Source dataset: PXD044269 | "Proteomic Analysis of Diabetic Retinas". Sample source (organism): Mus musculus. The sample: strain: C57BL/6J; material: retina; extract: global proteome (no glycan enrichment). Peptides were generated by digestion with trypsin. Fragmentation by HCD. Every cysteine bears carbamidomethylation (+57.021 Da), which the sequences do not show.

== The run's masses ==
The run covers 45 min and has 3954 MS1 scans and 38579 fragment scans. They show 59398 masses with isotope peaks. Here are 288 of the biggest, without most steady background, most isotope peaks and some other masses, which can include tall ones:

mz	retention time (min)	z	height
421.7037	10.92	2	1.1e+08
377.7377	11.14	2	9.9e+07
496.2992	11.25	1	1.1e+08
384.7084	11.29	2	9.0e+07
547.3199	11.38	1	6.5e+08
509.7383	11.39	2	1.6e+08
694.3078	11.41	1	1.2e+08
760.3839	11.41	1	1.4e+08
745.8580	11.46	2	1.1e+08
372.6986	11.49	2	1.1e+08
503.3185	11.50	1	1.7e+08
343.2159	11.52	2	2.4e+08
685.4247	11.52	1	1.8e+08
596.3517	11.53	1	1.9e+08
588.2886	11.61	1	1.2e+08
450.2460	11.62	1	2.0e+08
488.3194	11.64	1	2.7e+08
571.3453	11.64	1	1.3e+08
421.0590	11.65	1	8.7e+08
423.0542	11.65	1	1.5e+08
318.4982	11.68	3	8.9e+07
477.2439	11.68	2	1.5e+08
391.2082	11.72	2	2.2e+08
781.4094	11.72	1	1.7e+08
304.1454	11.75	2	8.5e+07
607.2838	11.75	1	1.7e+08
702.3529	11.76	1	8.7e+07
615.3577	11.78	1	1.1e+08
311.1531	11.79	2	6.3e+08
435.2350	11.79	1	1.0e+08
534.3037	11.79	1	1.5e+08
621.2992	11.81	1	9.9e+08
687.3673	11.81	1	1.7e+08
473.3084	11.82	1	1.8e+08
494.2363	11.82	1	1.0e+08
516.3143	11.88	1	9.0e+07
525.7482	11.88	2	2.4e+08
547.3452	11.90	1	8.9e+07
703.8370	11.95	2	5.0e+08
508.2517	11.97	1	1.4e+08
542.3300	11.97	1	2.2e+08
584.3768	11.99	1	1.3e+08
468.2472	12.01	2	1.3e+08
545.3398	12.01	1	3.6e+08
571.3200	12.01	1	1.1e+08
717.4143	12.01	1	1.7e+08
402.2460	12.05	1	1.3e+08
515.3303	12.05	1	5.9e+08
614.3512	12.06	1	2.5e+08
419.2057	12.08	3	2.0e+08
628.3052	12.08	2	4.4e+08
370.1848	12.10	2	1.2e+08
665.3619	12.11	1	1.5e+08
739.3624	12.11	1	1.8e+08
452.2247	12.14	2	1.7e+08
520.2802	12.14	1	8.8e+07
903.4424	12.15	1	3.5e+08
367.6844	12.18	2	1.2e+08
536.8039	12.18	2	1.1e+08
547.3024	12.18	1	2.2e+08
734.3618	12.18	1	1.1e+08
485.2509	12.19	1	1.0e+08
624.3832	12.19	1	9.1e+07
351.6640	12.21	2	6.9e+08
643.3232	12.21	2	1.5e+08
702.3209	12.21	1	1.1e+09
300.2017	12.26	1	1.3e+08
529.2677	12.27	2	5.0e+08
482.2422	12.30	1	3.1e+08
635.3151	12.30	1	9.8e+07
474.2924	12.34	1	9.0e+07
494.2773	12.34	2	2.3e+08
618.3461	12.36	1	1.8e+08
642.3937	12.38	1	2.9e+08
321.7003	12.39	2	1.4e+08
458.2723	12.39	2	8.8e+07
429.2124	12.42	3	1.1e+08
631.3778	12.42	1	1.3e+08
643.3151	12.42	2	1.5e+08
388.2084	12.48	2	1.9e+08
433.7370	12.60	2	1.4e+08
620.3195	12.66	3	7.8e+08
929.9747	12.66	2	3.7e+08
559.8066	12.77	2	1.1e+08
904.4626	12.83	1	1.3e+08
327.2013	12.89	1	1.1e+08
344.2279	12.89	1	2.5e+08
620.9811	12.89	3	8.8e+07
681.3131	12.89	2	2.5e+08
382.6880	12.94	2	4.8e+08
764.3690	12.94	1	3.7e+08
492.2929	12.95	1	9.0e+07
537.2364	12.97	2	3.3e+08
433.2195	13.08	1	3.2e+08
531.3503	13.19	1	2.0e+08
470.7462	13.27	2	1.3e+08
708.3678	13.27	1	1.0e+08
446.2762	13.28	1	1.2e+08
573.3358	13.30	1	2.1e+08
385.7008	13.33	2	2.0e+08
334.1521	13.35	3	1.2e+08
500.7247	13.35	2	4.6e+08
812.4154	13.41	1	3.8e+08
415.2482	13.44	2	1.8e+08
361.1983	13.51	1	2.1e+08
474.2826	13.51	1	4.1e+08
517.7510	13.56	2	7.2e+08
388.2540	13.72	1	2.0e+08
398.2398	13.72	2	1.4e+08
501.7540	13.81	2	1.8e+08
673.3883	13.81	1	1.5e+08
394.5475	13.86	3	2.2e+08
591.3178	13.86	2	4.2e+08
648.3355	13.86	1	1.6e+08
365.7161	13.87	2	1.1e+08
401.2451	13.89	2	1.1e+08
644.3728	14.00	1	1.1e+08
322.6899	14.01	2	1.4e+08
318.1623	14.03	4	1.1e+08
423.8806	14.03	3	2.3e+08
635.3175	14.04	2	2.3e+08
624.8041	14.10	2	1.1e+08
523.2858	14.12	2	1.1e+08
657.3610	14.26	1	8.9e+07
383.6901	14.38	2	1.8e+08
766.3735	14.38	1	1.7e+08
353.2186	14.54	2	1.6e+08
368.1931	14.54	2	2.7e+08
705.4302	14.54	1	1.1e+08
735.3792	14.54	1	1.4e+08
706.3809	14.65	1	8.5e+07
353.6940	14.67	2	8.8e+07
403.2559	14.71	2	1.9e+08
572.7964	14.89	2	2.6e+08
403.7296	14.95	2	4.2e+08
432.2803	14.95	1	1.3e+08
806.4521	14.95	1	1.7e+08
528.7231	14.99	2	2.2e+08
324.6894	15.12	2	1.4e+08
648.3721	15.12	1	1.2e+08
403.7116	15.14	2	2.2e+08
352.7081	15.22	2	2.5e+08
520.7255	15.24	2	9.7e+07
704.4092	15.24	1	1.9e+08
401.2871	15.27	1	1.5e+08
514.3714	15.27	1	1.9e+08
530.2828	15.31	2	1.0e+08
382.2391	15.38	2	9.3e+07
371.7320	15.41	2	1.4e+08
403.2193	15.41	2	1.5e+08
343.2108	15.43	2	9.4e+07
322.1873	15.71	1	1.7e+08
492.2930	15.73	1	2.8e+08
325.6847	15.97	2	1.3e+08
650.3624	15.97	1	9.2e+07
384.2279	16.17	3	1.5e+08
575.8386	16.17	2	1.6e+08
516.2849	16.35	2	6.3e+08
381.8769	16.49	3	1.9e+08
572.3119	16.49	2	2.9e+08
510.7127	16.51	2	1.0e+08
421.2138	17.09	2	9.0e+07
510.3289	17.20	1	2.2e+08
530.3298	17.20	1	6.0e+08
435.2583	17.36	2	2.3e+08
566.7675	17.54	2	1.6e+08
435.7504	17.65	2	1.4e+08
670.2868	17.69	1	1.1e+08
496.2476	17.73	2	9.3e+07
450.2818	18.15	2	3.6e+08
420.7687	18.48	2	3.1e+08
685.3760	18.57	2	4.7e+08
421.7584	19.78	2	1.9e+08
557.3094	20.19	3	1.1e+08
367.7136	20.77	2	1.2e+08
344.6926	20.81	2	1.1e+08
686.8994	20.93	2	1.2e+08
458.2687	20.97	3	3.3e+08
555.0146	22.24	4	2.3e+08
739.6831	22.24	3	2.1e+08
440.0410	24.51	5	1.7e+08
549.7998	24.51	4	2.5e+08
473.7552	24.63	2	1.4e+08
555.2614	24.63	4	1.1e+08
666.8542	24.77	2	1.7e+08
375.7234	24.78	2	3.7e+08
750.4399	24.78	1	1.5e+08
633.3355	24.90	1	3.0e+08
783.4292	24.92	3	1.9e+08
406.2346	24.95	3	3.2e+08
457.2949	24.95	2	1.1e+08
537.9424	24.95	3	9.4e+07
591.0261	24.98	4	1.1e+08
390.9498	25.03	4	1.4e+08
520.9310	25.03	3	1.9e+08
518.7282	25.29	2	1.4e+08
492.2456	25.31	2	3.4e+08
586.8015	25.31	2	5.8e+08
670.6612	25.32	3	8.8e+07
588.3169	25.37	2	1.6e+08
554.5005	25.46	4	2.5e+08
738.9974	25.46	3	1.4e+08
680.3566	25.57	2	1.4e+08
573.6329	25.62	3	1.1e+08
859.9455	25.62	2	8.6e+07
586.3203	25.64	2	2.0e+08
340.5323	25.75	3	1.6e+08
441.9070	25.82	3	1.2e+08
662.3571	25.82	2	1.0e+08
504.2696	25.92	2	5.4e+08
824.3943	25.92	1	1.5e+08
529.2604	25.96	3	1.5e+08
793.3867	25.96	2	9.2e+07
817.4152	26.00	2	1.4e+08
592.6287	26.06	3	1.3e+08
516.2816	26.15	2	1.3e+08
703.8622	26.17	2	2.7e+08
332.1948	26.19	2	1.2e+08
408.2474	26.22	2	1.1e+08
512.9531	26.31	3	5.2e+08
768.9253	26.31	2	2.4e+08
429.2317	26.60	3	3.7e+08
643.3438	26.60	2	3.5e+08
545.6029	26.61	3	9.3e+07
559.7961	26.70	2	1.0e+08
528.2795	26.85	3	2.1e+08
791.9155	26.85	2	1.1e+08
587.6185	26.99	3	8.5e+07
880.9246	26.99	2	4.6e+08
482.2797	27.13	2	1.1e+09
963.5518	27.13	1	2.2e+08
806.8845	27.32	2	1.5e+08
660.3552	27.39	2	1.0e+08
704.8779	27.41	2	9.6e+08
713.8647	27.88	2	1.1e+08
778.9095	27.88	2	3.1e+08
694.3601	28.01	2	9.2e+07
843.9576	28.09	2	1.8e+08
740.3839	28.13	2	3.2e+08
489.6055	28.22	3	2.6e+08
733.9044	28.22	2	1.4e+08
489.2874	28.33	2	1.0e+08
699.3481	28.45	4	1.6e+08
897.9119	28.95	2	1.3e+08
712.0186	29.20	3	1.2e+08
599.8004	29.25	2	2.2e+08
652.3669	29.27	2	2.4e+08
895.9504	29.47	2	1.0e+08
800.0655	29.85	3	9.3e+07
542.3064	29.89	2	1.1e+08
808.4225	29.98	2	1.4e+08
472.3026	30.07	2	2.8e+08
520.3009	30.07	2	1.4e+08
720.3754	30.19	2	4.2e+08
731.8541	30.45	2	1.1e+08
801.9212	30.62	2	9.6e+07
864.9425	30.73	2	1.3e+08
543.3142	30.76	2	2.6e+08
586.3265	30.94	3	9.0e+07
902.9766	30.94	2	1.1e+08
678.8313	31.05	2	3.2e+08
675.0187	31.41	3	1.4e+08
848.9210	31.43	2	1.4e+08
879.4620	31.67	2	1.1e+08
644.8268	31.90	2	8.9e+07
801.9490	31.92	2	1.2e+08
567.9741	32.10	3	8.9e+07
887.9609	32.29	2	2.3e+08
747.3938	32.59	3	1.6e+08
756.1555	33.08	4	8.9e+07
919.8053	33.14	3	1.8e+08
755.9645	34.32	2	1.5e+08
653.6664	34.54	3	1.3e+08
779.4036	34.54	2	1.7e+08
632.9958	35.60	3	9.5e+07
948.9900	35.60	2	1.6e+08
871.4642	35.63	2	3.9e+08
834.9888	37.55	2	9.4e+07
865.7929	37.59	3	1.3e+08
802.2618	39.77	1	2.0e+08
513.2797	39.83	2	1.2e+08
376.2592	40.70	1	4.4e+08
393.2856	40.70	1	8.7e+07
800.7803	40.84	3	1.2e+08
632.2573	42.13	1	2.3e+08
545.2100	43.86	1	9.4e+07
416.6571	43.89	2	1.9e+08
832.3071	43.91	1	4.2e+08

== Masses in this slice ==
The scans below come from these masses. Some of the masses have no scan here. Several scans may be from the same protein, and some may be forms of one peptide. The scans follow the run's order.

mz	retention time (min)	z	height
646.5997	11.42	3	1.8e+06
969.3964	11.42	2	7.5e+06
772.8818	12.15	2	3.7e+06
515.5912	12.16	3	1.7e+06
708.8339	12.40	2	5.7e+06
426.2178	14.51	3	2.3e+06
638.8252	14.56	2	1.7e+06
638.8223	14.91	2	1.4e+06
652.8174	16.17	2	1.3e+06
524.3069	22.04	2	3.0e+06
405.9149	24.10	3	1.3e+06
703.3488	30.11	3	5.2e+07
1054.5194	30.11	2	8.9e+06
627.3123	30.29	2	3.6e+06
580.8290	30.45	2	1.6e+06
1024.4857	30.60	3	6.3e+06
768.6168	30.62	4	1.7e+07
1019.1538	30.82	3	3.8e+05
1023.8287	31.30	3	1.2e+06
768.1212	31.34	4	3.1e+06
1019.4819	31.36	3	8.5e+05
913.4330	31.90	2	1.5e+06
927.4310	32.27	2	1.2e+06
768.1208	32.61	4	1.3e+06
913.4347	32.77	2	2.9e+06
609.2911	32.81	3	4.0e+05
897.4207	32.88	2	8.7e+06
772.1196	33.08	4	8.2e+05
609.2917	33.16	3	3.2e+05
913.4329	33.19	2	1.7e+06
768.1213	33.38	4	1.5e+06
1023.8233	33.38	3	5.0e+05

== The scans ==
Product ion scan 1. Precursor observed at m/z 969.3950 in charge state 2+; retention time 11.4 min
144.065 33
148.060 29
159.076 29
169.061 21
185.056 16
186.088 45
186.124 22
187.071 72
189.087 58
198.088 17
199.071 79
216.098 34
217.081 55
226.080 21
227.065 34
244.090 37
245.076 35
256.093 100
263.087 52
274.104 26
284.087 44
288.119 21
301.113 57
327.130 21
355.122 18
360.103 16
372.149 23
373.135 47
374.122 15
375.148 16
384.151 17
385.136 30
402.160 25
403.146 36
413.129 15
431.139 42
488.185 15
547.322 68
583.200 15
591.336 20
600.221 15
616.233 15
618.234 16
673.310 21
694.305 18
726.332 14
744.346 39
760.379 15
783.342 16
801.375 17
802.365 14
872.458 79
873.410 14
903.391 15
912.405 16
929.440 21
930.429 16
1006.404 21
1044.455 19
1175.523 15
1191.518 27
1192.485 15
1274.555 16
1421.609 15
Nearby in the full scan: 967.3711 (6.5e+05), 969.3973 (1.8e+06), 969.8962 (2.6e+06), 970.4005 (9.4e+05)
Match: DTGENTEGKKDEDAGQDE [secure]
Source protein: S-arrestin (Sag, P20443)
Fragment matches:
b3-H2O+: 256.093
b2-H2O+: 199.071
a2+: 189.087
int. GEN: 301.113
b2+: 217.081
y2+: 263.087
y3-H2O+: 373.135
y4-NH3+: 431.139
b4+: 403.146
y2-H2O+: 245.076
b4-H2O+: 385.136
y1+: 148.060
y11+: 1191.518
b3+: 274.104
int. TGEN: 402.160
int. DAGQ: 372.149
int. TGE: 288.119
y9+: 1006.404
int. DED: 360.103
b6+: 618.234
y3-NH3+: 374.122
y13+: 1421.609
b6-H2O+: 600.221
b11+: 1175.523
y6-H2O+: 616.233

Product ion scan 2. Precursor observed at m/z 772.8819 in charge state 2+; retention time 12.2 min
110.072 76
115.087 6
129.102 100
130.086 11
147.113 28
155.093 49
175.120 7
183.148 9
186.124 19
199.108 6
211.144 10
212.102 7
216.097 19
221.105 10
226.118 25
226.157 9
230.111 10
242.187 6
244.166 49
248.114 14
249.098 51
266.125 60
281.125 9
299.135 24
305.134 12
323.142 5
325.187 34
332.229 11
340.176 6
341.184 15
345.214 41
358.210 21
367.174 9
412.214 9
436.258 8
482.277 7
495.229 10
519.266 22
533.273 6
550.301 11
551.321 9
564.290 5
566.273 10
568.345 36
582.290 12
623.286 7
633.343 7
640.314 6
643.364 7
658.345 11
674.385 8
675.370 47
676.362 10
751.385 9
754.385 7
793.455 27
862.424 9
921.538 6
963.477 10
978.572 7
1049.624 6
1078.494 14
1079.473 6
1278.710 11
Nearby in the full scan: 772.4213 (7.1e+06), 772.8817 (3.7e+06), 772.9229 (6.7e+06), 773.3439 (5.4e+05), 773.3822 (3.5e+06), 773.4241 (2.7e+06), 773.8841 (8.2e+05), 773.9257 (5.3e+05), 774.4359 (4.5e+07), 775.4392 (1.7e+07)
Match: [Gln->pyro-Glu]-QNLKDTGENTEGKK [probable]
Source protein: S-arrestin (Sag, P20443)
Fragment matches:
y1-H2O+: 129.102
y1+: 147.113
y10+: 1078.494
b5+: 582.290
y6-H2O+: 658.345
y1-NH3+: 130.086
y3+: 332.229
y6+: 676.362
y9+: 963.477
y8+: 862.424

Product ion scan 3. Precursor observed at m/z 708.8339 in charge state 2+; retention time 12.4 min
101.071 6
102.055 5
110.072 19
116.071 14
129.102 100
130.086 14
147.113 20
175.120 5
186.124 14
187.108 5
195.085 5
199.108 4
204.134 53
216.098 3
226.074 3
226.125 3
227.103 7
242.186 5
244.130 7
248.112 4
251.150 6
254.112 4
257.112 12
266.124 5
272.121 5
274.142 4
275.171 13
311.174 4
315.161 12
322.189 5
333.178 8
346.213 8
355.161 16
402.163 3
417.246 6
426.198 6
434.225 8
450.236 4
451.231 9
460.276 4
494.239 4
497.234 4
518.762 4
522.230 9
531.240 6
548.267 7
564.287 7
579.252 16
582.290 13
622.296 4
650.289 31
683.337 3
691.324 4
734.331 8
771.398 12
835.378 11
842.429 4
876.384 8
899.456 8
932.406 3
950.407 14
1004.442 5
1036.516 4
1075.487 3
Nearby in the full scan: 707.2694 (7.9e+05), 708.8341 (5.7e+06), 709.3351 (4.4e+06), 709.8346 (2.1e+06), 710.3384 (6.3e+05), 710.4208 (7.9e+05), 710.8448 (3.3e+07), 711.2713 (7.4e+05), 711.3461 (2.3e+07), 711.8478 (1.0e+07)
Against scan 2, this peptide measures about 128.10 Da lighter. The peaks in common include scan 2's b5+ and y1+. Shifted by that mass: that scan's y3+ to 204.134 (y2+ here), y6+ to 548.267 (y5+ here), y8+ to 734.331 (y7+ here), y9+ to 835.378 (y8+ here), y10+ to 950.407 (y9+ here).
Match: [Gln->pyro-Glu]-QNLKDTGENTEGK [secure]
Source protein: S-arrestin (Sag, P20443)
Fragment matches:
y1-H2O+: 129.102
y2+: 204.134
y1+: 147.113
y1-NH3+: 130.086
y2-H2O+: 186.124
y9+: 950.407
b5+: 582.290
y8+: 835.378
y4+: 434.225
y7+: 734.331
y3+: 333.178
y5+: 548.267
y5-NH3+: 531.240
immonium Q: 101.071
b8-H2O++: 426.198
y2-NH3+: 187.108
immonium E: 102.055
a3+: 311.174
b4-NH3+: 450.236
b6+: 683.337
int. TGEN: 402.163

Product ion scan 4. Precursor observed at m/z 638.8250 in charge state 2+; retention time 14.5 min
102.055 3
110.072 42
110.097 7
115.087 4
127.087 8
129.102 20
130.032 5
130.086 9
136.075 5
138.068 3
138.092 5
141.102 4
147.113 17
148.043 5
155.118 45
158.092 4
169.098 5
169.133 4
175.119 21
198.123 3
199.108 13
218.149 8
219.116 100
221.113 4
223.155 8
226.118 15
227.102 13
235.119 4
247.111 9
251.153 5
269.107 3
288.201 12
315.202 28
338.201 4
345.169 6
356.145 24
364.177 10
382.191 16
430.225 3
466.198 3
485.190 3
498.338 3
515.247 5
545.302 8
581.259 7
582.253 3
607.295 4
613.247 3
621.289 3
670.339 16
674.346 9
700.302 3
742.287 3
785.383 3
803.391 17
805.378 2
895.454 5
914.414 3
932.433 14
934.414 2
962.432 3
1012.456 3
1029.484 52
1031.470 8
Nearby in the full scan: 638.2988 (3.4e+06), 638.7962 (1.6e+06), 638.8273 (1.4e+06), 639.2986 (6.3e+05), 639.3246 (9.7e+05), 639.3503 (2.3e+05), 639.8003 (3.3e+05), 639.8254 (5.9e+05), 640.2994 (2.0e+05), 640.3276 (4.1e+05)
Match: LMHPQPE[Methyl]DPAK [probable]
Source protein: S-arrestin (Sag, P20443)
Fragment matches:
immonium H: 110.072
y3+: 315.202
int. PE[Methyl]D: 356.145
y1-H2O+: 129.102
y1+: 147.113
y6+: 670.339
b3+: 382.191
b3-H2O+: 364.177
y1-NH3+: 130.086
y2+: 218.149
int. PQPE[Methyl]D: 581.259
y8+: 895.454
b5+: 607.295
b8+: 962.432
y4+: 430.225

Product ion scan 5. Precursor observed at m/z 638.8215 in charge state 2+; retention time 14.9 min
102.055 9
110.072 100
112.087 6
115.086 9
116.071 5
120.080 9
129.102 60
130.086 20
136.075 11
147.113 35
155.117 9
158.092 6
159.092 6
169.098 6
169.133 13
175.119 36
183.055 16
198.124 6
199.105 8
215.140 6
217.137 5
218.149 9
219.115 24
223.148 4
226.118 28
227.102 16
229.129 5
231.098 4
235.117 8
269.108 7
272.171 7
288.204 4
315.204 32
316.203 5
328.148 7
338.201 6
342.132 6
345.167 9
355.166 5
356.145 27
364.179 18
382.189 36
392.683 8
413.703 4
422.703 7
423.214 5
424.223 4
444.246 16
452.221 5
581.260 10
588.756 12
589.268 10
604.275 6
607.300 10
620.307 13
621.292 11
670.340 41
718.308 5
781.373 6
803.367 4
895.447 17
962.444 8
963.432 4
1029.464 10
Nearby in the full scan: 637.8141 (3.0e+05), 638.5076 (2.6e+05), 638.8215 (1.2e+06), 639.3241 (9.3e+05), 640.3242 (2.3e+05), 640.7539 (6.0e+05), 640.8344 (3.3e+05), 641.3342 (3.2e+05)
Match: unidentified

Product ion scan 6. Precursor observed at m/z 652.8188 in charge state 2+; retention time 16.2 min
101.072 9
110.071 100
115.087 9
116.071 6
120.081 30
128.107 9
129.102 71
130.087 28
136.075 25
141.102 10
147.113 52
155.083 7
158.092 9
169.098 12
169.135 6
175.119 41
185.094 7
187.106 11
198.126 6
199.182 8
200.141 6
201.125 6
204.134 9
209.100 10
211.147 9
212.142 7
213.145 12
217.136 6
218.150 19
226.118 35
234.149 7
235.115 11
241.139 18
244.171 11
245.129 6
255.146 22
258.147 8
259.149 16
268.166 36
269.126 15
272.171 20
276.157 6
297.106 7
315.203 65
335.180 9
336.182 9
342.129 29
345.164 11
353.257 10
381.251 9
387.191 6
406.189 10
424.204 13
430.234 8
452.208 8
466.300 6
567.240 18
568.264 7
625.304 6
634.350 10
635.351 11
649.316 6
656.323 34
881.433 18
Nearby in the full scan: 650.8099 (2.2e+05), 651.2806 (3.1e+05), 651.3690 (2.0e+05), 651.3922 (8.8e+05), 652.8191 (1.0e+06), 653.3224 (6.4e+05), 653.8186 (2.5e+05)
Relative to scan 4, the neutral mass is about 27.99 Da heavier. Shared peaks include scan 4's y1+, y2+, y3+ and y4+.
Match: [Acetyl]-LMHPQPEDPAK [favoured]
Source protein: S-arrestin (Sag, P20443), if the peptide is right
Fragment matches:
immonium H: 110.071
y1-H2O+: 129.102
y3+: 315.203
y1+: 147.113
y6+: 656.323
int. PED: 342.129
y1-NH3+: 130.087
y2+: 218.150
y8+: 881.433
int. PQPED: 567.240
a2+: 259.149
b3+: 424.204
b3-H2O+: 406.189
a1+: 128.107
immonium Q: 101.072
y4+: 430.234
b5+: 649.316
y2-NH3+: 201.125
y2-H2O+: 200.141

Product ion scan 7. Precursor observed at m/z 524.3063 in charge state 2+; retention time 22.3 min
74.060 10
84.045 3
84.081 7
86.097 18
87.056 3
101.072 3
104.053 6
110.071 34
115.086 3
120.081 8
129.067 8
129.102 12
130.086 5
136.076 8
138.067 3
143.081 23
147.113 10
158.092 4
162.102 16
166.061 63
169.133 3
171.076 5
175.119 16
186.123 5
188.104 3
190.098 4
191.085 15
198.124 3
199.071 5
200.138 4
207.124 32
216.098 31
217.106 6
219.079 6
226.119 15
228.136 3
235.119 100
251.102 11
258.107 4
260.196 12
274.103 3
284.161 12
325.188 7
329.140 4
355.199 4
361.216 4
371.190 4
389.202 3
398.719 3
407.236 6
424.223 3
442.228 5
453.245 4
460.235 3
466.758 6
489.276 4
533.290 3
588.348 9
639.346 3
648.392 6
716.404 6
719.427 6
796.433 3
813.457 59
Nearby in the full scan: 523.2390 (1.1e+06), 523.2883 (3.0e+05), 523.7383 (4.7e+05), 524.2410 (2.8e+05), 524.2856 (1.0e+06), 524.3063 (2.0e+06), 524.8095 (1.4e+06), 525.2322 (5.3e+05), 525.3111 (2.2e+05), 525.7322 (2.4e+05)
Match: TNLASSTIIK [favoured]
Source protein: S-arrestin (Sag, P20443), if the peptide is right
Fragment matches:
b2+: 216.098
immonium L/I: 86.097
y2+: 260.196
y1-H2O+: 129.102
y1+: 147.113
a1+: 74.060
immonium K-NH3: 84.081
y6+: 648.392
y7+: 719.427
y1-NH3+: 130.086
b2-NH3+: 199.071
a2+: 188.104
immonium N: 87.056

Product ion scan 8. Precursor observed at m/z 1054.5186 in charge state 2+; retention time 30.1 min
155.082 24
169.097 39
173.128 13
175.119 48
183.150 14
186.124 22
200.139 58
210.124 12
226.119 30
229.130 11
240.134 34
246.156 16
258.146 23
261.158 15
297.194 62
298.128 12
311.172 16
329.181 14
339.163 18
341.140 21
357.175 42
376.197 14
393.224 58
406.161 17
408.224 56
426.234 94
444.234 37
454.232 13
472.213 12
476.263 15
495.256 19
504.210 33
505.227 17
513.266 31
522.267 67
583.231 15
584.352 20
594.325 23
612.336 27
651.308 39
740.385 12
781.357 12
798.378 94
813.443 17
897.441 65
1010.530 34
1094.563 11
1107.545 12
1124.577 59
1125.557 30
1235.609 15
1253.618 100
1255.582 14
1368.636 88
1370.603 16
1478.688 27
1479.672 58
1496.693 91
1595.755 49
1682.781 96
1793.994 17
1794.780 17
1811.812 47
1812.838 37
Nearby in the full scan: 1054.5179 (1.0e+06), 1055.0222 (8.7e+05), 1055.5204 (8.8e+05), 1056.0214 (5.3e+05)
Match: PAKESVQDENLVFEEFAR [secure]
Source protein: S-arrestin (Sag, P20443)
Fragment matches:
y10+: 1253.618
y14+: 1682.781
b4+: 426.234
y6+: 798.378
y12+: 1496.693
y11+: 1368.636
y4+: 522.267
y7+: 897.441
b3+: 297.194
y9+: 1124.577
int. AK: 200.139
y12-NH3+: 1479.672
y3+: 393.224
b4-H2O+: 408.224
y13+: 1595.755
y1+: 175.119
int. ENL: 357.175
b2+: 169.097
y5+: 651.308
int. KE-H2O: 240.134
y8+: 1010.530
b5+: 513.266
y12-H2O+: 1478.688
b6+: 612.336
int. KE: 258.146
b6-H2O+: 594.325
b5-H2O+: 495.256
int. FEE: 406.161
int. VFEE: 505.227
y2+: 246.156
int. AKE-H2O: 311.172
y10-H2O+: 1235.609
int. AKE: 329.181
y3-NH3+: 376.197
b7+: 740.385
y9-NH3+: 1107.545
y6-NH3+: 781.357
y2-NH3+: 229.130

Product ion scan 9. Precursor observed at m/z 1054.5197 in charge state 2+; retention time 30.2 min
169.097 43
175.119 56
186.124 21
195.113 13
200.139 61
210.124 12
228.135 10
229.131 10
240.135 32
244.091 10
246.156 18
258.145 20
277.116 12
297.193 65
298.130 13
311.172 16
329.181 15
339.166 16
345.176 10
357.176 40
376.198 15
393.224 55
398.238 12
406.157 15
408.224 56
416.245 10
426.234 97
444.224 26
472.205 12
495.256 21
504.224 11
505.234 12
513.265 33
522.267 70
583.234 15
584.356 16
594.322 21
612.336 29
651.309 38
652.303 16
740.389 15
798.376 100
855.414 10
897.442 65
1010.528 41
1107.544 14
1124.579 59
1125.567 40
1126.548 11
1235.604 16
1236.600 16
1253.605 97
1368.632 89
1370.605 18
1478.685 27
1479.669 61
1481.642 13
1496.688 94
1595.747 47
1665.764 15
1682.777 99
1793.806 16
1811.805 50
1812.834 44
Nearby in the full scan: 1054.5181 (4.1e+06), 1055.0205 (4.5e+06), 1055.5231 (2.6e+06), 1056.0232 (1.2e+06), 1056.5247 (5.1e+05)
The same precursor as scan 8 and at about the same time. Recurring here: scan 8's y7+, y8+, y9+, y10+, y11+, y12+, y13+ and y14+.
Match: PAKESVQDENLVFEEFAR [probable]
Source protein: S-arrestin (Sag, P20443)
Fragment matches:
y6+: 798.376
y14+: 1682.777
b4+: 426.234
y10+: 1253.605
y12+: 1496.688
y11+: 1368.632
y4+: 522.267
y7+: 897.442
b3+: 297.193
int. AK: 200.139
y12-NH3+: 1479.669
y9+: 1124.579
b4-H2O+: 408.224
y1+: 175.119
y3+: 393.224
y13+: 1595.747
b2+: 169.097
y8+: 1010.528
int. ENL: 357.176
y5+: 651.309
b5+: 513.265
int. KE-H2O: 240.135
b6+: 612.336
y12-H2O+: 1478.685
b5-H2O+: 495.256
b6-H2O+: 594.322
int. KE: 258.145
y2+: 246.156
int. ENL-H2O: 339.166
y10-NH3+: 1236.600
y10-H2O+: 1235.604
y15-H2O+: 1793.806
int. AKE-H2O: 311.172
b7+: 740.389
y14-NH3+: 1665.764
y3-NH3+: 376.198
int. FEE: 406.157
int. AKE: 329.181
y9-NH3+: 1107.544
y4-NH3+: 505.234
a4+: 398.238
int. VQDE: 472.205
int. FE: 277.116
int. VQ: 228.135
y2-NH3+: 229.131
int. QD: 244.091
b8+: 855.414
int. KES: 345.176

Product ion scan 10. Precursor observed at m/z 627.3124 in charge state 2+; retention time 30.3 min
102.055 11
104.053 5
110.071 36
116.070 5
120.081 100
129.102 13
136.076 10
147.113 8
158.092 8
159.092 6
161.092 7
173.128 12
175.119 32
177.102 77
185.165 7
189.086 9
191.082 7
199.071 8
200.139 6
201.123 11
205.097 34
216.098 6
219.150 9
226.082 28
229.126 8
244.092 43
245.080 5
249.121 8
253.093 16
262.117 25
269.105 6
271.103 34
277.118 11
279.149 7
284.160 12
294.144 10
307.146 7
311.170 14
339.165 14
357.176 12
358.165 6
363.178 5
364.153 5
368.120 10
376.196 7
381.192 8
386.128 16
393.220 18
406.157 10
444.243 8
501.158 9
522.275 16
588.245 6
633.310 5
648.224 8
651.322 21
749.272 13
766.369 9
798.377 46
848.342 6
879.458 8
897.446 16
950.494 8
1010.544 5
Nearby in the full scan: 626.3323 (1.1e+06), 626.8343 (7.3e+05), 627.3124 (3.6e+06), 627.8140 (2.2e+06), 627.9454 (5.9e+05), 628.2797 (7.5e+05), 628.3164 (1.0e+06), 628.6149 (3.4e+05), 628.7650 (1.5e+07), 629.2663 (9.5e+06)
Compared with scan 8, the neutral mass is about 854.41 Da lighter. The peaks in common include scan 8's y1+, y3+, y6+ and y7+.
Match: ENLVFEEFAR [secure]
Source protein: S-arrestin (Sag, P20443)
Fragment matches:
immonium F: 120.081
y6+: 798.377
b2+: 244.092
y1+: 175.119
b2-H2O+: 226.082
y3+: 393.220
y7+: 897.446
b3-H2O+: 339.165
b3+: 357.176
int. FE: 277.118
a1+: 102.055
int. FEE: 406.157
y2-NH3+: 229.126
y1-NH3+: 158.092
int. FE-CO: 249.121
y3-NH3+: 376.196
a2+: 216.098

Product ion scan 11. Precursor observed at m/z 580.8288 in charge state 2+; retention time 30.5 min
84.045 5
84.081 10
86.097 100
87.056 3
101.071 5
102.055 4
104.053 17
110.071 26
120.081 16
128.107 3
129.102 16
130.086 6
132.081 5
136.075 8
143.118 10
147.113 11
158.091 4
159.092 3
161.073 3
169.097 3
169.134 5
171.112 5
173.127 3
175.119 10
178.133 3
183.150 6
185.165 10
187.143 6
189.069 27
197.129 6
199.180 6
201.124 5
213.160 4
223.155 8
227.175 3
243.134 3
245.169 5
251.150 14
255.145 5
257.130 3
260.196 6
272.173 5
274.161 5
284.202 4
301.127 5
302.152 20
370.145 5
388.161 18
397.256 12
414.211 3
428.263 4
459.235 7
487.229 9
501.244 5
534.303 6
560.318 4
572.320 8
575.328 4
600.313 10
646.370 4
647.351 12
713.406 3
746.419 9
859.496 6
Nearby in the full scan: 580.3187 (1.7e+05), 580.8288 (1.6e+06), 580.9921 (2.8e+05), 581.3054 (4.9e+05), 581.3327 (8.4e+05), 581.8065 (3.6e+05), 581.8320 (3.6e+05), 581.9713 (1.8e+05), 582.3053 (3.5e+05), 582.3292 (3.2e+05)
Match: MGILVSYHIK [secure]
Source protein: S-arrestin (Sag, P20443)
Fragment matches:
immonium L/I: 86.097
b2+: 189.069
immonium H: 110.071
b3+: 302.152
int. SYH: 388.161
immonium M: 104.053
y1-H2O+: 129.102
int. HI: 251.150
y3+: 397.256
y5+: 647.351
y1+: 147.113
int. GI-CO: 143.118
int. LV-CO: 185.165
immonium K-NH3: 84.081
y6+: 746.419
int. VSYH: 487.229
int. HI-CO: 223.155
immonium Y: 136.075
precursor-NH3++: 572.320
y2+: 260.196
y7+: 859.496
y1-NH3+: 130.086
int. IL-CO: 199.180
int. YH: 301.127
int. GI: 171.112
a3+: 274.161
int. SYHI: 501.244
int. LV: 213.160
y4+: 560.318
a2+: 161.073
int. IL: 227.175
int. YHI: 414.211

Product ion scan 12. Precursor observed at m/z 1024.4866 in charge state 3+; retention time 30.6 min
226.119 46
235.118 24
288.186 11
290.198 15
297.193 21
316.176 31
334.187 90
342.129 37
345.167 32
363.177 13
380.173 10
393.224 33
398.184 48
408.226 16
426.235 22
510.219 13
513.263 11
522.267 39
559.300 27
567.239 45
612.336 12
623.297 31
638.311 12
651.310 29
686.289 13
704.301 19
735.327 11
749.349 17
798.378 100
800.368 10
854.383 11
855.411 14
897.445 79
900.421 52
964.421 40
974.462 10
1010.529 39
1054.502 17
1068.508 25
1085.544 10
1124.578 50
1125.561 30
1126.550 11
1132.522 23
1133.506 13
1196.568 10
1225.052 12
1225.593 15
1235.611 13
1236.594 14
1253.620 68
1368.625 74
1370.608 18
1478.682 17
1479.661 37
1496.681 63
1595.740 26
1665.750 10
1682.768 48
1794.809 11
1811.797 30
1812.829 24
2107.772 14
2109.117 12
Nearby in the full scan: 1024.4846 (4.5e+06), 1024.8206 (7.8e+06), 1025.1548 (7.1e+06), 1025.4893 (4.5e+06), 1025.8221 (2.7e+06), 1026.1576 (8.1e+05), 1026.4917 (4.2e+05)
Relative to scan 9, the neutral mass is about 963.41 Da heavier. Shared peaks include scan 9's y6+, y7+, y8+, y9+, y10+, y11+, y12+ and y13+. Moved by the same mass: scan 9's b2+ to 1132.522 (b10+ here).
Match: LM[Oxidation]HPQPEDPAKESVQDENLVFEEFAR [secure]
Source protein: S-arrestin (Sag, P20443)
Fragment matches:
y6+: 798.378
b3-CH4SO+: 334.187
y7+: 897.445
y11+: 1368.625
y10+: 1253.620
y12+: 1496.681
b8-CH4SO+: 900.421
y9+: 1124.578
b3+: 398.184
int. PQ: 226.119
int. PQPED: 567.239
b8+: 964.421
y4+: 522.267
y8+: 1010.529
int. PED: 342.129
y25++: 1479.661
y3+: 393.224
b5+: 623.297
y5+: 651.310
b5-CH4SO+: 559.300
y13+: 1595.740
b10-CH4SO+: 1068.508
int. HP: 235.118
b10+: 1132.522
int. PAKE: 426.235
int. PAK: 297.193
y18++: 1054.502
y12-H2O+: 1478.682
y10-NH3+: 1236.594
int. HPQ: 363.177
int. PEDPA: 510.219
y10-H2O+: 1235.611
int. PEDPAK: 638.311
int. PAKESV: 612.336
int. PAKES: 513.263
y15-NH3+: 1794.809
b3-H2O+: 380.173
y14-NH3+: 1665.750

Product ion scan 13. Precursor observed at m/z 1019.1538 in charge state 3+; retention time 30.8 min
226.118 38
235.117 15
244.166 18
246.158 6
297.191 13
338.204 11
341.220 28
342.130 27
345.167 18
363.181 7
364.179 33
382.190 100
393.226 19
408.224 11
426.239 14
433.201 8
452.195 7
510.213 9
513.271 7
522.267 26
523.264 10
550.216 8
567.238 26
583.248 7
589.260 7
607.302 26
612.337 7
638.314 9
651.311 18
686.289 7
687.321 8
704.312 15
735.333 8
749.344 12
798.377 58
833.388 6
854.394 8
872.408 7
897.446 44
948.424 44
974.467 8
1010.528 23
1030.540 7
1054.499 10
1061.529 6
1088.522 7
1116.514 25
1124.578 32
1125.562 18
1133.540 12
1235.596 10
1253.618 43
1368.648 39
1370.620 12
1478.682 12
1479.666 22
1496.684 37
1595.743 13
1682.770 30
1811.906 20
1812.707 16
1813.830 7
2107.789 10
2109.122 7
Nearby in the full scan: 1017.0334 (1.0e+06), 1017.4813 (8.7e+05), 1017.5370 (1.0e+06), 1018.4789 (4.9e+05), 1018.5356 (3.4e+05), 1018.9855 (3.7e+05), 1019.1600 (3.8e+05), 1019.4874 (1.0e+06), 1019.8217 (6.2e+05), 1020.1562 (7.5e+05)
Relative to scan 12, this peptide measures about 16.00 Da lighter. Shared peaks include that scan's y7+, y8+, y9+, y10+, y11+, y12+, y13+ and y18++. Shifted by that mass: that scan's b3+ to 382.190, b5+ to 607.302, b8+ to 948.424, b10+ to 1116.514.
Match: LMHPQPEDPAKESVQDENLVFEEFAR [secure]
Source protein: S-arrestin (Sag, P20443)
Fragment matches:
b3+: 382.190
y6+: 798.377
y7+: 897.446
b8+: 948.424
y10+: 1253.618
y11+: 1368.648
int. PQ: 226.118
y12+: 1496.684
b3-H2O+: 364.179
y9+: 1124.578
y14+: 1682.770
int. PED: 342.130
b5+: 607.302
int. PQPED: 567.238
y4+: 522.267
b10+: 1116.514
y8+: 1010.528
y12-NH3+: 1479.666
y3+: 393.226
y5+: 651.311
int. HP: 235.117
int. PAK: 297.191
y13+: 1595.743
y12-H2O+: 1478.682
y18++: 1054.499
y10-H2O+: 1235.596
int. PEDPAK: 638.314
b12++: 687.321
int. PAKESV: 612.337
a10+: 1088.522
b7+: 833.388
y2+: 246.158

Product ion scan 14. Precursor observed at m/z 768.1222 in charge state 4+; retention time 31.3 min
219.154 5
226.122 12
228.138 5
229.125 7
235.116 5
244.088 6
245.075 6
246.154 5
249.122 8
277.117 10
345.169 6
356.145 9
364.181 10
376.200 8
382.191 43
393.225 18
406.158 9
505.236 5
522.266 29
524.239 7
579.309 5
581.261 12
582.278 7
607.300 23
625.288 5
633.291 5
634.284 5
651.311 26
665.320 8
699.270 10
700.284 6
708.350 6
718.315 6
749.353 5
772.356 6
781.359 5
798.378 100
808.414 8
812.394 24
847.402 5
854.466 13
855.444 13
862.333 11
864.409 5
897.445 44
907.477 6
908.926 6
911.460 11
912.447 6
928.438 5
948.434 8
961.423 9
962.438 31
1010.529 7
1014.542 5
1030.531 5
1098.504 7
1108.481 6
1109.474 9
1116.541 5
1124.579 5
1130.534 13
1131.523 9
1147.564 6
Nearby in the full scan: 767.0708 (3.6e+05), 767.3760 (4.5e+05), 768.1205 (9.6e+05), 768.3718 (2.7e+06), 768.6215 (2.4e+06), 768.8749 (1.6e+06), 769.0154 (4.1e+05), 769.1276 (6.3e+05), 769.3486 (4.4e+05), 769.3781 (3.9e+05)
Compared with scan 13, this peptide measures about 14.02 Da heavier. Shared peaks include scan 13's y2+, y3+, y4+, y5+, y6+, y7+, y8+ and y9+. Moved by the same mass: scan 13's b7+ to 847.402, b8+ to 962.438, b10+ to 1130.534.
Match: LMHPQPE[Methyl]DPAKESVQDENLVFEEFAR [probable]
Source protein: S-arrestin (Sag, P20443)
Fragment matches:
y6+: 798.378
y7+: 897.445
b3+: 382.191
b8+: 962.438
y4+: 522.266
y5+: 651.311
b5+: 607.300
y3+: 393.225
b10+: 1130.534
int. FE: 277.117
b3-H2O+: 364.181
int. PE[Methyl]D: 356.145
int. FEE: 406.158
int. FE-CO: 249.122
y3-NH3+: 376.200
y2-NH3+: 229.125
y8+: 1010.529
int. DE: 245.075
b16++: 908.926
y6-NH3+: 781.359
y4-NH3+: 505.236
b7+: 847.402
y22+++: 864.409
a5+: 579.309
y9+: 1124.579
y2+: 246.154
y5-NH3+: 634.284
y5-H2O+: 633.291

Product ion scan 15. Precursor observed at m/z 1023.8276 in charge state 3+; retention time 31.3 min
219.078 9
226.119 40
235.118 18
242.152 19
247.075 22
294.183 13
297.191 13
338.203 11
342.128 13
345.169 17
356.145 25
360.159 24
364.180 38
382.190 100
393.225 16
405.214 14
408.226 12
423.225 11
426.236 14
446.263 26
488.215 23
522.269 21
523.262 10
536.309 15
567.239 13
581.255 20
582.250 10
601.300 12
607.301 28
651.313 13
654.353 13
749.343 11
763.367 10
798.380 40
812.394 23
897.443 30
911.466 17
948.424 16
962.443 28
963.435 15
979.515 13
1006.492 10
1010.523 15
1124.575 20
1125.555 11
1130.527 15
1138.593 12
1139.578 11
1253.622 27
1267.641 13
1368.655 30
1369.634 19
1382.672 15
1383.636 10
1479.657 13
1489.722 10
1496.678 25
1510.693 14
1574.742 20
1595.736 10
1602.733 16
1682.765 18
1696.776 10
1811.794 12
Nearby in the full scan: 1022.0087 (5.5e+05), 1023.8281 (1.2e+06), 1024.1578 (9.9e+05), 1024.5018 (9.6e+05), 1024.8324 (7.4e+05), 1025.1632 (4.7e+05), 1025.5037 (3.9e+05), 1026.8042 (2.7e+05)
Same neutral mass as scan 14, in a different charge state and at about the same time. Shared peaks include that scan's b10+, y3+, y4+, y5+, y6+, y7+, y8+ and y9+.
Match: LMHPQPE[Methyl]DPAKESVQDENLVFEEFAR [favoured]; else LMHPQPEDPAKE[Methyl]SVQDENLVFEEFAR [outside chance]
The fragments leave the site open.
Source protein: S-arrestin (Sag, P20443), if the peptide is right
Fragment matches (best match):
b3+: 382.190
y6+: 798.380
int. PQ: 226.119
b3-H2O+: 364.180
y7+: 897.443
y11+: 1368.655
b5+: 607.301
b8+: 962.443
y10+: 1253.622
int. PE[Methyl]D: 356.145
y12+: 1496.678
y4+: 522.269
y9+: 1124.575
int. PQPE[Methyl]D: 581.255
b12-H2O+: 1369.634
int. HP: 235.118
y3+: 393.225
b10+: 1130.527
y8+: 1010.523
int. PAKE: 426.236
int. PAK: 297.191
y12-NH3+: 1479.657
y5+: 651.313

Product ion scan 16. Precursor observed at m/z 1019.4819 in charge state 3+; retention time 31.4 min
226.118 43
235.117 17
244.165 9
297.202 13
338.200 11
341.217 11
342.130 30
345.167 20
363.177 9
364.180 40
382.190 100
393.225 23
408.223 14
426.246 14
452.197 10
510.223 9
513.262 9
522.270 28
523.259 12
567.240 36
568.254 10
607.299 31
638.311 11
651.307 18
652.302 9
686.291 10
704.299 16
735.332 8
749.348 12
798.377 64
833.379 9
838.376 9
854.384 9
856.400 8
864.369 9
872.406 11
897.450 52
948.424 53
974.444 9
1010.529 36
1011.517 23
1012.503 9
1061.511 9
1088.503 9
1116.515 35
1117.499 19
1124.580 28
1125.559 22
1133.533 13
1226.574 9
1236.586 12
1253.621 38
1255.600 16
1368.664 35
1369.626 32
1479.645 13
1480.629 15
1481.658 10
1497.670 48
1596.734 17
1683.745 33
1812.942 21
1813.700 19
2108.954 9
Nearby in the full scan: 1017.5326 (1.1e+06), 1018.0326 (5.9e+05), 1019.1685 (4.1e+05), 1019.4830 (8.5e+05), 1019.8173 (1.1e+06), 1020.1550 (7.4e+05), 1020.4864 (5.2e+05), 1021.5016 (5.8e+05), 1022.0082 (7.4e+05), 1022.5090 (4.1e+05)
Compared with scan 13, the neutral mass is about 0.98 Da heavier. Shared peaks include scan 13's y4+, y5+, y6+, y7+, y8+, y9+, y10+ and y11+. Moved by the same mass: scan 13's y12+ to 1497.670, y13+ to 1596.734.
Match: LMHPQPEDPAKESVQ[Deamidated]DENLVFEEFAR [favoured]; else LMHPQPEDPAKESVQDEN[Deamidated]LVFEEFAR [outside chance]
The fragments leave the site open.
Source protein: S-arrestin (Sag, P20443)
Fragment matches (best match):
b3+: 382.190
y6+: 798.377
b8+: 948.424
y7+: 897.450
y12+: 1497.670
int. PQ: 226.118
b3-H2O+: 364.180
y10+: 1253.621
int. PQPED: 567.240
y8+: 1010.529
y11+: 1368.664
b10+: 1116.515
b5+: 607.299
int. PED: 342.130
y9+: 1124.580
y4+: 522.270
y3+: 393.225
y5+: 651.307
int. HP: 235.117
y13+: 1596.734
y12++: 749.348
y10-NH3+: 1236.586
int. PEDPAK: 638.311
y14-H2O++: 833.379
int. HPQ: 363.177
int. PEDPA: 510.223

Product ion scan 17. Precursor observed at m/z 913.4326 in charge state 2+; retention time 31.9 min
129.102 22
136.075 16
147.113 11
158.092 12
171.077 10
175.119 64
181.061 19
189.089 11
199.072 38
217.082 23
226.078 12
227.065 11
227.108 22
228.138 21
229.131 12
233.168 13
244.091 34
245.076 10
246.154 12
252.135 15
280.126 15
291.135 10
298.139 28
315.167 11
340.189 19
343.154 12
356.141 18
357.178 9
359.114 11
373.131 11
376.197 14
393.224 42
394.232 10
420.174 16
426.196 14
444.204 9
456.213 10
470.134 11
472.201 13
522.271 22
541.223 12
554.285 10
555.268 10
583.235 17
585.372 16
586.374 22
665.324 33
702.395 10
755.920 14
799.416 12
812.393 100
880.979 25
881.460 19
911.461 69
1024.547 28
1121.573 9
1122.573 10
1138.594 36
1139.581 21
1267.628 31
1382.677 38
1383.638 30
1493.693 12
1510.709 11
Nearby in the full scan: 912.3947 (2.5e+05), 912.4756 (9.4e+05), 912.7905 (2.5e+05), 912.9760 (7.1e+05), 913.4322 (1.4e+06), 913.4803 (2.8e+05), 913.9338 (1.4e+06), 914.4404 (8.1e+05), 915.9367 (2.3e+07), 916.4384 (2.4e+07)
Compared with scan 14, this peptide measures about 1243.61 Da lighter. Recurring here: that scan's y2+, y3+ and y4+.
Match: ESVQDENLVFE[Methyl]EFAR [probable]
Source protein: S-arrestin (Sag, P20443)
Fragment matches:
y6+: 812.393
y7+: 911.461
y1+: 175.119
y3+: 393.224
b2-H2O+: 199.072
y9+: 1138.594
int. QD: 244.091
y5+: 665.324
y10+: 1267.628
b3-H2O+: 298.139
y8+: 1024.547
b2+: 217.082
y4+: 522.271
int. FE[Methyl]E: 420.174
y3-NH3+: 376.197
b4-H2O+: 426.196
int. VQDE: 472.201
y2+: 246.154
y2-NH3+: 229.131
y1-NH3+: 158.092
b5-H2O+: 541.223
y12-NH3+: 1493.693
int. SVQ: 315.167
y12+: 1510.709
a2+: 189.089
int. DE-H2O: 227.065
y9-NH3+ iso1: 1122.573
int. FE[Methyl]: 291.135
int. DE: 245.076
int. ENL: 357.178
y9-NH3+: 1121.573
b4+: 444.204

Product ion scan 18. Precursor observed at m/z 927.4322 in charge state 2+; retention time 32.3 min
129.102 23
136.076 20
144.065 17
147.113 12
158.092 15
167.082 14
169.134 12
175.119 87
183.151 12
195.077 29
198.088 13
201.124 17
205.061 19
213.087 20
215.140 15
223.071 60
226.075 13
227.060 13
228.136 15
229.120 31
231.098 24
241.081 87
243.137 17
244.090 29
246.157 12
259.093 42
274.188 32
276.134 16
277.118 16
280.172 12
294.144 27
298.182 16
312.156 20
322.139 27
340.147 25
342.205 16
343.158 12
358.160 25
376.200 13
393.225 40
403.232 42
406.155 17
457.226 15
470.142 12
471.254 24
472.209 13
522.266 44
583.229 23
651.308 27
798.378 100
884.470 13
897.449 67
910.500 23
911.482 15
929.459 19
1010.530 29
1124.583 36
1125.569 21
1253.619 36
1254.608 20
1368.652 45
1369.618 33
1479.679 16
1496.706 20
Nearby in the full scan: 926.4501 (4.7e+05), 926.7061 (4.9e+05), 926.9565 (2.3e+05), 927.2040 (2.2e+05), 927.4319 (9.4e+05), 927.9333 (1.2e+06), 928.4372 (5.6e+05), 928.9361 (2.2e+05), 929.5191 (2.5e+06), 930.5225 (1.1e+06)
Relative to scan 17, the neutral mass is about 28.00 Da heavier. Recurring here: that scan's y1+, y2+, y3+ and y4+.
Match: [Acetyl]-ESVQDENLVFEEFAR [probable]
Source protein: S-arrestin (Sag, P20443)
Fragment matches:
y6+: 798.378
y1+: 175.119
b2-H2O+: 241.081
y7+: 897.449
y11+: 1368.652
y4+: 522.266
b2+: 259.093
y3+: 393.225
y9+: 1124.583
y10+: 1253.619
y8+: 1010.530
y5+: 651.308
b3-H2O+: 340.147
b3+: 358.160
a2+: 231.098
y12+: 1496.706
a1+: 144.065
y12-NH3+: 1479.679
int. FE: 277.118
int. VQ: 228.136
y1-NH3+: 158.092
y3-NH3+: 376.200
y2+: 246.157

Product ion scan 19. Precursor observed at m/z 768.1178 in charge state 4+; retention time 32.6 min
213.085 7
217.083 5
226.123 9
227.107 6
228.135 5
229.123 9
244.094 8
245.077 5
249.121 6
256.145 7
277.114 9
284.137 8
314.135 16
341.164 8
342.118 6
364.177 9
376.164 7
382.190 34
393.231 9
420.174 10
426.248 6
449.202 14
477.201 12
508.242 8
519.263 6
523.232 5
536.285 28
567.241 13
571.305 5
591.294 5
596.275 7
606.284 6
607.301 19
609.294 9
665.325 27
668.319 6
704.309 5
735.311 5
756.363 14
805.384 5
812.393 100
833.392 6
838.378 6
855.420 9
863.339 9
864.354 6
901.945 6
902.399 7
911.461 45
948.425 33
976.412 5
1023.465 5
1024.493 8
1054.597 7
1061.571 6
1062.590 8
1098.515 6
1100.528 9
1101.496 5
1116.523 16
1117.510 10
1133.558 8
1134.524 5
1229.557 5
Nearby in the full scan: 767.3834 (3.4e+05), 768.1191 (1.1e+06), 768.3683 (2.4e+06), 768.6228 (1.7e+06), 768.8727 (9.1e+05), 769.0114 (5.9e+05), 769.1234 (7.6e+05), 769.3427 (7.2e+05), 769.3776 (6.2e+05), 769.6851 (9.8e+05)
Against scan 13, this peptide measures about 14.00 Da heavier. Shared peaks include that scan's b3+, b5+, b7+, b8+ and b10+. Moved by the same mass: that scan's y5+ to 665.325, y6+ to 812.393, y7+ to 911.461.
Match: LMHPQPEDPAKESVQDENLVFEE[Methyl]FAR [probable]
Source protein: S-arrestin (Sag, P20443)
Fragment matches:
y6+: 812.393
y7+: 911.461
b3+: 382.190
b8+: 948.425
y4+: 536.285
y5+: 665.325
b5+: 607.301
b10+: 1116.523
int. FEE[Methyl]F: 567.241
int. FEE[Methyl]: 420.174
b3-H2O+: 364.177
int. QD: 244.094
int. DP: 213.085
b7+: 833.392
b18++: 1023.465
int. ES: 217.083
int. ED: 245.077
int. VQ: 228.135

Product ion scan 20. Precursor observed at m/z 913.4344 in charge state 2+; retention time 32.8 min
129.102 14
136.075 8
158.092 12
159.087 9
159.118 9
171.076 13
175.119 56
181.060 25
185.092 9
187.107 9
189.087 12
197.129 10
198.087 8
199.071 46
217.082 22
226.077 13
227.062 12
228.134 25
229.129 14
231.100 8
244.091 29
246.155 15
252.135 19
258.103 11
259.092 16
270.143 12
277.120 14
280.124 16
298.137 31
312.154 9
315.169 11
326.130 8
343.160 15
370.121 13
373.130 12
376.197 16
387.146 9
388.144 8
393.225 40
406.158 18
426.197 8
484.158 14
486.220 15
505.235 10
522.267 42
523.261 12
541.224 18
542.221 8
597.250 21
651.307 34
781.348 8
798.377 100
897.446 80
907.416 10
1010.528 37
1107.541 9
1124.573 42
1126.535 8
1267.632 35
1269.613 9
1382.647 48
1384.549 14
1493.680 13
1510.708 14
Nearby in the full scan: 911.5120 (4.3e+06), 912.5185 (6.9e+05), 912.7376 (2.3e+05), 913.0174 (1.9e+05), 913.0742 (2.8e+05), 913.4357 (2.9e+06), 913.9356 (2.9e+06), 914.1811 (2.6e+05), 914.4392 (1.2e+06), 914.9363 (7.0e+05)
The same precursor as scan 17. A modification may sit on another residue here, which would move the fragments between the two sites. The peaks in common include scan 17's b2+, y1+, y2+, y3+, y4+, y10+ and y12+.
Match: ESVQDE[Methyl]NLVFEEFAR [probable]
Source protein: S-arrestin (Sag, P20443)
Fragment matches:
y6+: 798.377
y7+: 897.446
y1+: 175.119
y11+: 1382.647
b2-H2O+: 199.071
y9+: 1124.573
y4+: 522.267
y3+: 393.225
y8+: 1010.528
y10+: 1267.632
y5+: 651.307
b3-H2O+: 298.137
int. QD: 244.091
int. VQ: 228.134
b2+: 217.082
b5-H2O+: 541.224
int. FEE: 406.158
int. DE[Methyl]: 259.092
y3-NH3+: 376.197
int. VQDE[Methyl]: 486.220
int. VQD: 343.160
y2+: 246.155
int. FE: 277.120
y12+: 1510.708
y2-NH3+: 229.129
y12-NH3+: 1493.680
a2+: 189.087
y1-NH3+: 158.092
y4-NH3+: 505.235
y9-NH3+: 1107.541
int. SV: 187.107
y6-NH3+: 781.348
b4-H2O+: 426.197

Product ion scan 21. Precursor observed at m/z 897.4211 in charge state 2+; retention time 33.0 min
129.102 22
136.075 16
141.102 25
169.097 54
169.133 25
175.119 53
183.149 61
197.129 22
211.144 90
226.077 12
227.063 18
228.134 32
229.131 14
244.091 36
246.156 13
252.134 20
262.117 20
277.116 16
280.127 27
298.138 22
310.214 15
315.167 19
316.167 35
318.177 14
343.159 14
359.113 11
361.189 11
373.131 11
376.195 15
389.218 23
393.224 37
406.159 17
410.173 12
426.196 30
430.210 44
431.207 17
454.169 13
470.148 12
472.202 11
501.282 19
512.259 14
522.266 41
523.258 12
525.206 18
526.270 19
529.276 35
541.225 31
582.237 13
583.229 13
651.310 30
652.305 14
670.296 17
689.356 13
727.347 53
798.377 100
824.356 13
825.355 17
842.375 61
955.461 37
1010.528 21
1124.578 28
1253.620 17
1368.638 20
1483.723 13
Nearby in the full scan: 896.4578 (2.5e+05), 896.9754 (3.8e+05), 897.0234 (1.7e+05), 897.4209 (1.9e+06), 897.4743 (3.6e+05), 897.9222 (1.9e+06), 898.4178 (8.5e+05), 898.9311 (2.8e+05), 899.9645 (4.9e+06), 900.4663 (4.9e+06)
Relative to scan 17, the neutral mass is about 32.02 Da lighter. The peaks in common include that scan's y1+, y2+, y3+ and y4+.
Match: [Glu->pyro-Glu]-ESVQDENLVFEEFAR [favoured]
Source protein: S-arrestin (Sag, P20443), if the peptide is right
Fragment matches:
y6+: 798.377
y1+: 175.119
y4+: 522.266
y3+: 393.224
b5+: 541.225
b4+: 426.196
y5+: 651.310
y9+: 1124.578
b3-H2O+: 280.127
b3+: 298.138
y8+: 1010.528
y11+: 1368.638
int. SVQ: 315.167
int. FEE: 406.159
y10+: 1253.620
y3-NH3+: 376.195
int. VQD: 343.159
y2-NH3+: 229.131
y2+: 246.156
int. VQDE: 472.202

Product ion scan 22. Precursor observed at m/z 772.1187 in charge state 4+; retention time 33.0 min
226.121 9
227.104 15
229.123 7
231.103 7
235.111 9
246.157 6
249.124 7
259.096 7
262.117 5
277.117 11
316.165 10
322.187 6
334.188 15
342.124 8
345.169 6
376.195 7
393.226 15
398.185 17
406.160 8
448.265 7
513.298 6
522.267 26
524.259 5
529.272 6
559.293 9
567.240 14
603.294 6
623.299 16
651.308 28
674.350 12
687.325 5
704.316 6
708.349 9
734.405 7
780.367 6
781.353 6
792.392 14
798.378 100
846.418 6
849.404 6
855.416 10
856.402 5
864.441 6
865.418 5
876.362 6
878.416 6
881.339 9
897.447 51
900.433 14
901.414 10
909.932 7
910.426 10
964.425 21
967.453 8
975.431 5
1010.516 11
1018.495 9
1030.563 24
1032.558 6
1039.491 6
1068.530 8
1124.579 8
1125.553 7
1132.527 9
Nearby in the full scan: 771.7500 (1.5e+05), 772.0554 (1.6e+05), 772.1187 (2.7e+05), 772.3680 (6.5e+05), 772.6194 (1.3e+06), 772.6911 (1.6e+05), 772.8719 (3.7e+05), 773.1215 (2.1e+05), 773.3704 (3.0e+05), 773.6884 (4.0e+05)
Relative to scan 12, the neutral mass is about 14.01 Da heavier. Recurring here: that scan's b10+, y3+, y4+, y5+, y6+, y7+, y8+ and y9+.
Match: LM[Oxidation]HPQPEDPAKESVQDE[Methyl]NLVFEEFAR [favoured]; else LM[Oxidation]HPQPEDPAKE[Methyl]SVQDENLVFEEFAR [outside chance]
The fragments leave the site open.
Source protein: S-arrestin (Sag, P20443)
Fragment matches (best match):
y6+: 798.378
y7+: 897.447
y5+: 651.308
y4+: 522.267
b8+: 964.425
b3+: 398.185
b5+: 623.299
int. PE: 227.104
y3+: 393.226
b3-CH4SO+: 334.188
int. PQPED: 567.240
y8+: 1010.516
int. FE: 277.117
b16++ iso1: 910.426
b22+++: 855.416
b16-NH3++: 901.414
int. PQ: 226.121
b10+: 1132.527
y9+: 1124.579
int. FEE: 406.160
b16++: 909.932
int. FE-CO: 249.124
int. DE[Methyl]: 259.096
y3-NH3+: 376.195
b7+: 849.404
y6-NH3+: 781.353
y6-H2O+: 780.367
y2+: 246.157

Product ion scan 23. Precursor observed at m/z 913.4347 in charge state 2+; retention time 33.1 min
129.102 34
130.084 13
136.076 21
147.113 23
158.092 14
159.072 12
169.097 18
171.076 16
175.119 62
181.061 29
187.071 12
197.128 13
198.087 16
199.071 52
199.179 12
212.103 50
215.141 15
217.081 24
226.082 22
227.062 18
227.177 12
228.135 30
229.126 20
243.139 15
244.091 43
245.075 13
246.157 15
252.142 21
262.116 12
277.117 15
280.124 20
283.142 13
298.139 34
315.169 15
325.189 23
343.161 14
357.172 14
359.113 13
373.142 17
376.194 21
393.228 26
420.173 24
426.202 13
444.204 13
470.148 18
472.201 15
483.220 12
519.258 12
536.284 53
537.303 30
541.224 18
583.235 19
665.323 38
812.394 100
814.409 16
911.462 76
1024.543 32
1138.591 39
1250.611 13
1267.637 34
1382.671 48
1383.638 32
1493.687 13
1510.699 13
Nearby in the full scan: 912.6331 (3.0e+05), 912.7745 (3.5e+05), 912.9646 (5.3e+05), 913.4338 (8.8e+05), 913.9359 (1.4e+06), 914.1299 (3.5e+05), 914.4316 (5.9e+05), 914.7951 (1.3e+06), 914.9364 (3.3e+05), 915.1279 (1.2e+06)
The same precursor as scan 20 and at about the same time. A modification may sit on another residue here, which would move the fragments between the two sites. Recurring here: scan 20's b2+, y1+, y2+, y3+, y10+, y11+ and y12+.
Match: ESVQDENLVFEE[Methyl]FAR [probable]
Source protein: S-arrestin (Sag, P20443)
Fragment matches:
y6+: 812.394
y7+: 911.462
y1+: 175.119
y4+: 536.284
b2-H2O+: 199.071
y11+: 1382.671
int. QD: 244.091
y9+: 1138.591
y5+: 665.323
y10+: 1267.637
b3-H2O+: 298.139
y8+: 1024.543
int. VQ: 228.135
y3+: 393.228
b2+: 217.081
int. FEE[Methyl]: 420.173
y3-NH3+: 376.194
y2-NH3+: 229.126
b5-H2O+: 541.224
int. FE: 277.117
int. SVQ: 315.169
int. VQDE: 472.201
y2+: 246.157
int. VQD: 343.161
y1-NH3+: 158.092
int. DE: 245.075
y12+: 1510.699
b4-H2O+: 426.202
y10-NH3+: 1250.611
y12-NH3+: 1493.687
b4+: 444.204
y4-NH3+: 519.258

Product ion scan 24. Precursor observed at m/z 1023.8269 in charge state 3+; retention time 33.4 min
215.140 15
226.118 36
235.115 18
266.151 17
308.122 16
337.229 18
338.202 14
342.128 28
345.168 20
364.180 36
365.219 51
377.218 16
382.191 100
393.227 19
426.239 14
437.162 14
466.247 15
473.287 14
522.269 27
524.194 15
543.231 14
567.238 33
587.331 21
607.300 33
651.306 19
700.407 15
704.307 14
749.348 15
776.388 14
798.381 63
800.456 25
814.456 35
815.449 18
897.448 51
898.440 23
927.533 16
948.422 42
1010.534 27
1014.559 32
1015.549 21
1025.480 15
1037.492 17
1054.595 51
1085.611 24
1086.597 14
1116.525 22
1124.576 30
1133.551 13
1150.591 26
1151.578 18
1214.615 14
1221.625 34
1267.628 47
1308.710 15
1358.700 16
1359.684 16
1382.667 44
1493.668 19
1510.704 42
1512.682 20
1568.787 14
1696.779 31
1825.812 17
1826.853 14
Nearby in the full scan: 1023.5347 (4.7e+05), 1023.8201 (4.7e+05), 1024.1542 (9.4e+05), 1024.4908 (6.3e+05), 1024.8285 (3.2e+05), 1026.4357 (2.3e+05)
The same neutral mass as scan 14, in a different charge state, but 2 min later. A modification may sit on another residue here, which would move the fragments between the two sites. The peaks in common include that scan's b5+, y3+, y4+, y5+, y6+, y7+, y8+ and y9+.
Match: LMHPQPEDPAKESVQDE[Methyl]NLVFEEFAR [probable]
Source protein: S-arrestin (Sag, P20443)
Fragment matches:
b3+: 382.191
y6+: 798.381
y7+: 897.448
y10+: 1267.628
y11+: 1382.667
b8+: 948.422
y12+: 1510.704
b3-H2O+: 364.180
int. PQPED: 567.238
b5+: 607.300
y9+: 1124.576
int. PED: 342.128
y4+: 522.269
y8+: 1010.534
b10+: 1116.525
y3+: 393.227
y12-NH3+: 1493.668
y5+: 651.306
int. PAKE: 426.239

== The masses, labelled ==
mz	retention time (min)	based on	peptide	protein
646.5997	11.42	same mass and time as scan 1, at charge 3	DTGENTEGKKDEDAGQDE	Sag
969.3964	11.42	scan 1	DTGENTEGKKDEDAGQDE	Sag
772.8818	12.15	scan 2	[Gln->pyro-Glu]-QNLKDTGENTEGKK	Sag
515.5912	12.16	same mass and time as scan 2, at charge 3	[Gln->pyro-Glu]-QNLKDTGENTEGKK	Sag
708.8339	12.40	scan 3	[Gln->pyro-Glu]-QNLKDTGENTEGK	Sag
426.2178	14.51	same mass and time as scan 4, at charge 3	LMHPQPE[Methyl]DPAK	Sag
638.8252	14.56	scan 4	LMHPQPE[Methyl]DPAK	Sag
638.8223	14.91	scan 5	unknown	-
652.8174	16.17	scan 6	[Acetyl]-LMHPQPEDPAK (uncertain)	Sag, if the peptide is right
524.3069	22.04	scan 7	TNLASSTIIK (uncertain)	Sag, if the peptide is right
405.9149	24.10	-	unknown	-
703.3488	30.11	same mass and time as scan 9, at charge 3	PAKESVQDENLVFEEFAR	Sag
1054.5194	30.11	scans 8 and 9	PAKESVQDENLVFEEFAR	Sag
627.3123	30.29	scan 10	ENLVFEEFAR	Sag
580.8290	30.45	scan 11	MGILVSYHIK	Sag
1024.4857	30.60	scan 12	LM[Oxidation]HPQPEDPAKESVQDENLVFEEFAR	Sag
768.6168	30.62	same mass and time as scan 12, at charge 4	LM[Oxidation]HPQPEDPAKESVQDENLVFEEFAR	Sag
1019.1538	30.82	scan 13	LMHPQPEDPAKESVQDENLVFEEFAR	Sag
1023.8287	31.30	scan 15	LMHPQPE[Methyl]DPAKESVQDENLVFEEFAR (uncertain)	Sag, if the peptide is right
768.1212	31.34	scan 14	LMHPQPE[Methyl]DPAKESVQDENLVFEEFAR	Sag
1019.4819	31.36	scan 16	LMHPQPEDPAKESVQ[Deamidated]DENLVFEEFAR (site uncertain)	Sag
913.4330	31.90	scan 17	ESVQDENLVFE[Methyl]EFAR	Sag
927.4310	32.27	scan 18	[Acetyl]-ESVQDENLVFEEFAR	Sag
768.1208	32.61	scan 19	LMHPQPEDPAKESVQDENLVFEE[Methyl]FAR	Sag
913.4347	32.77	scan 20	ESVQDE[Methyl]NLVFEEFAR	Sag
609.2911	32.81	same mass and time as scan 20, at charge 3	ESVQDE[Methyl]NLVFEEFAR	Sag
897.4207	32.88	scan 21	[Glu->pyro-Glu]-ESVQDENLVFEEFAR (uncertain)	Sag, if the peptide is right
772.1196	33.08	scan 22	LM[Oxidation]HPQPEDPAKESVQDE[Methyl]NLVFEEFAR (site uncertain)	Sag
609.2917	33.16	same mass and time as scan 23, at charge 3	ESVQDENLVFEE[Methyl]FAR	Sag
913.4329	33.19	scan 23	ESVQDENLVFEE[Methyl]FAR	Sag
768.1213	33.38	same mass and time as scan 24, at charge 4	LMHPQPEDPAKESVQDE[Methyl]NLVFEEFAR	Sag
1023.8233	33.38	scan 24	LMHPQPEDPAKESVQDE[Methyl]NLVFEEFAR	Sag

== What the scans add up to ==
- Scans 1, 2, 3, 4, 8, 9, 10, 11, 12, 13, 14, 16, 17, 18, 19, 20, 22, 23 and 24: 9 peptides of S-arrestin (Sag, P20443). These scans cover residues 322-331 and 356-403 of its 403 residues. Scans 6, 7, 15 and 21 may belong here too.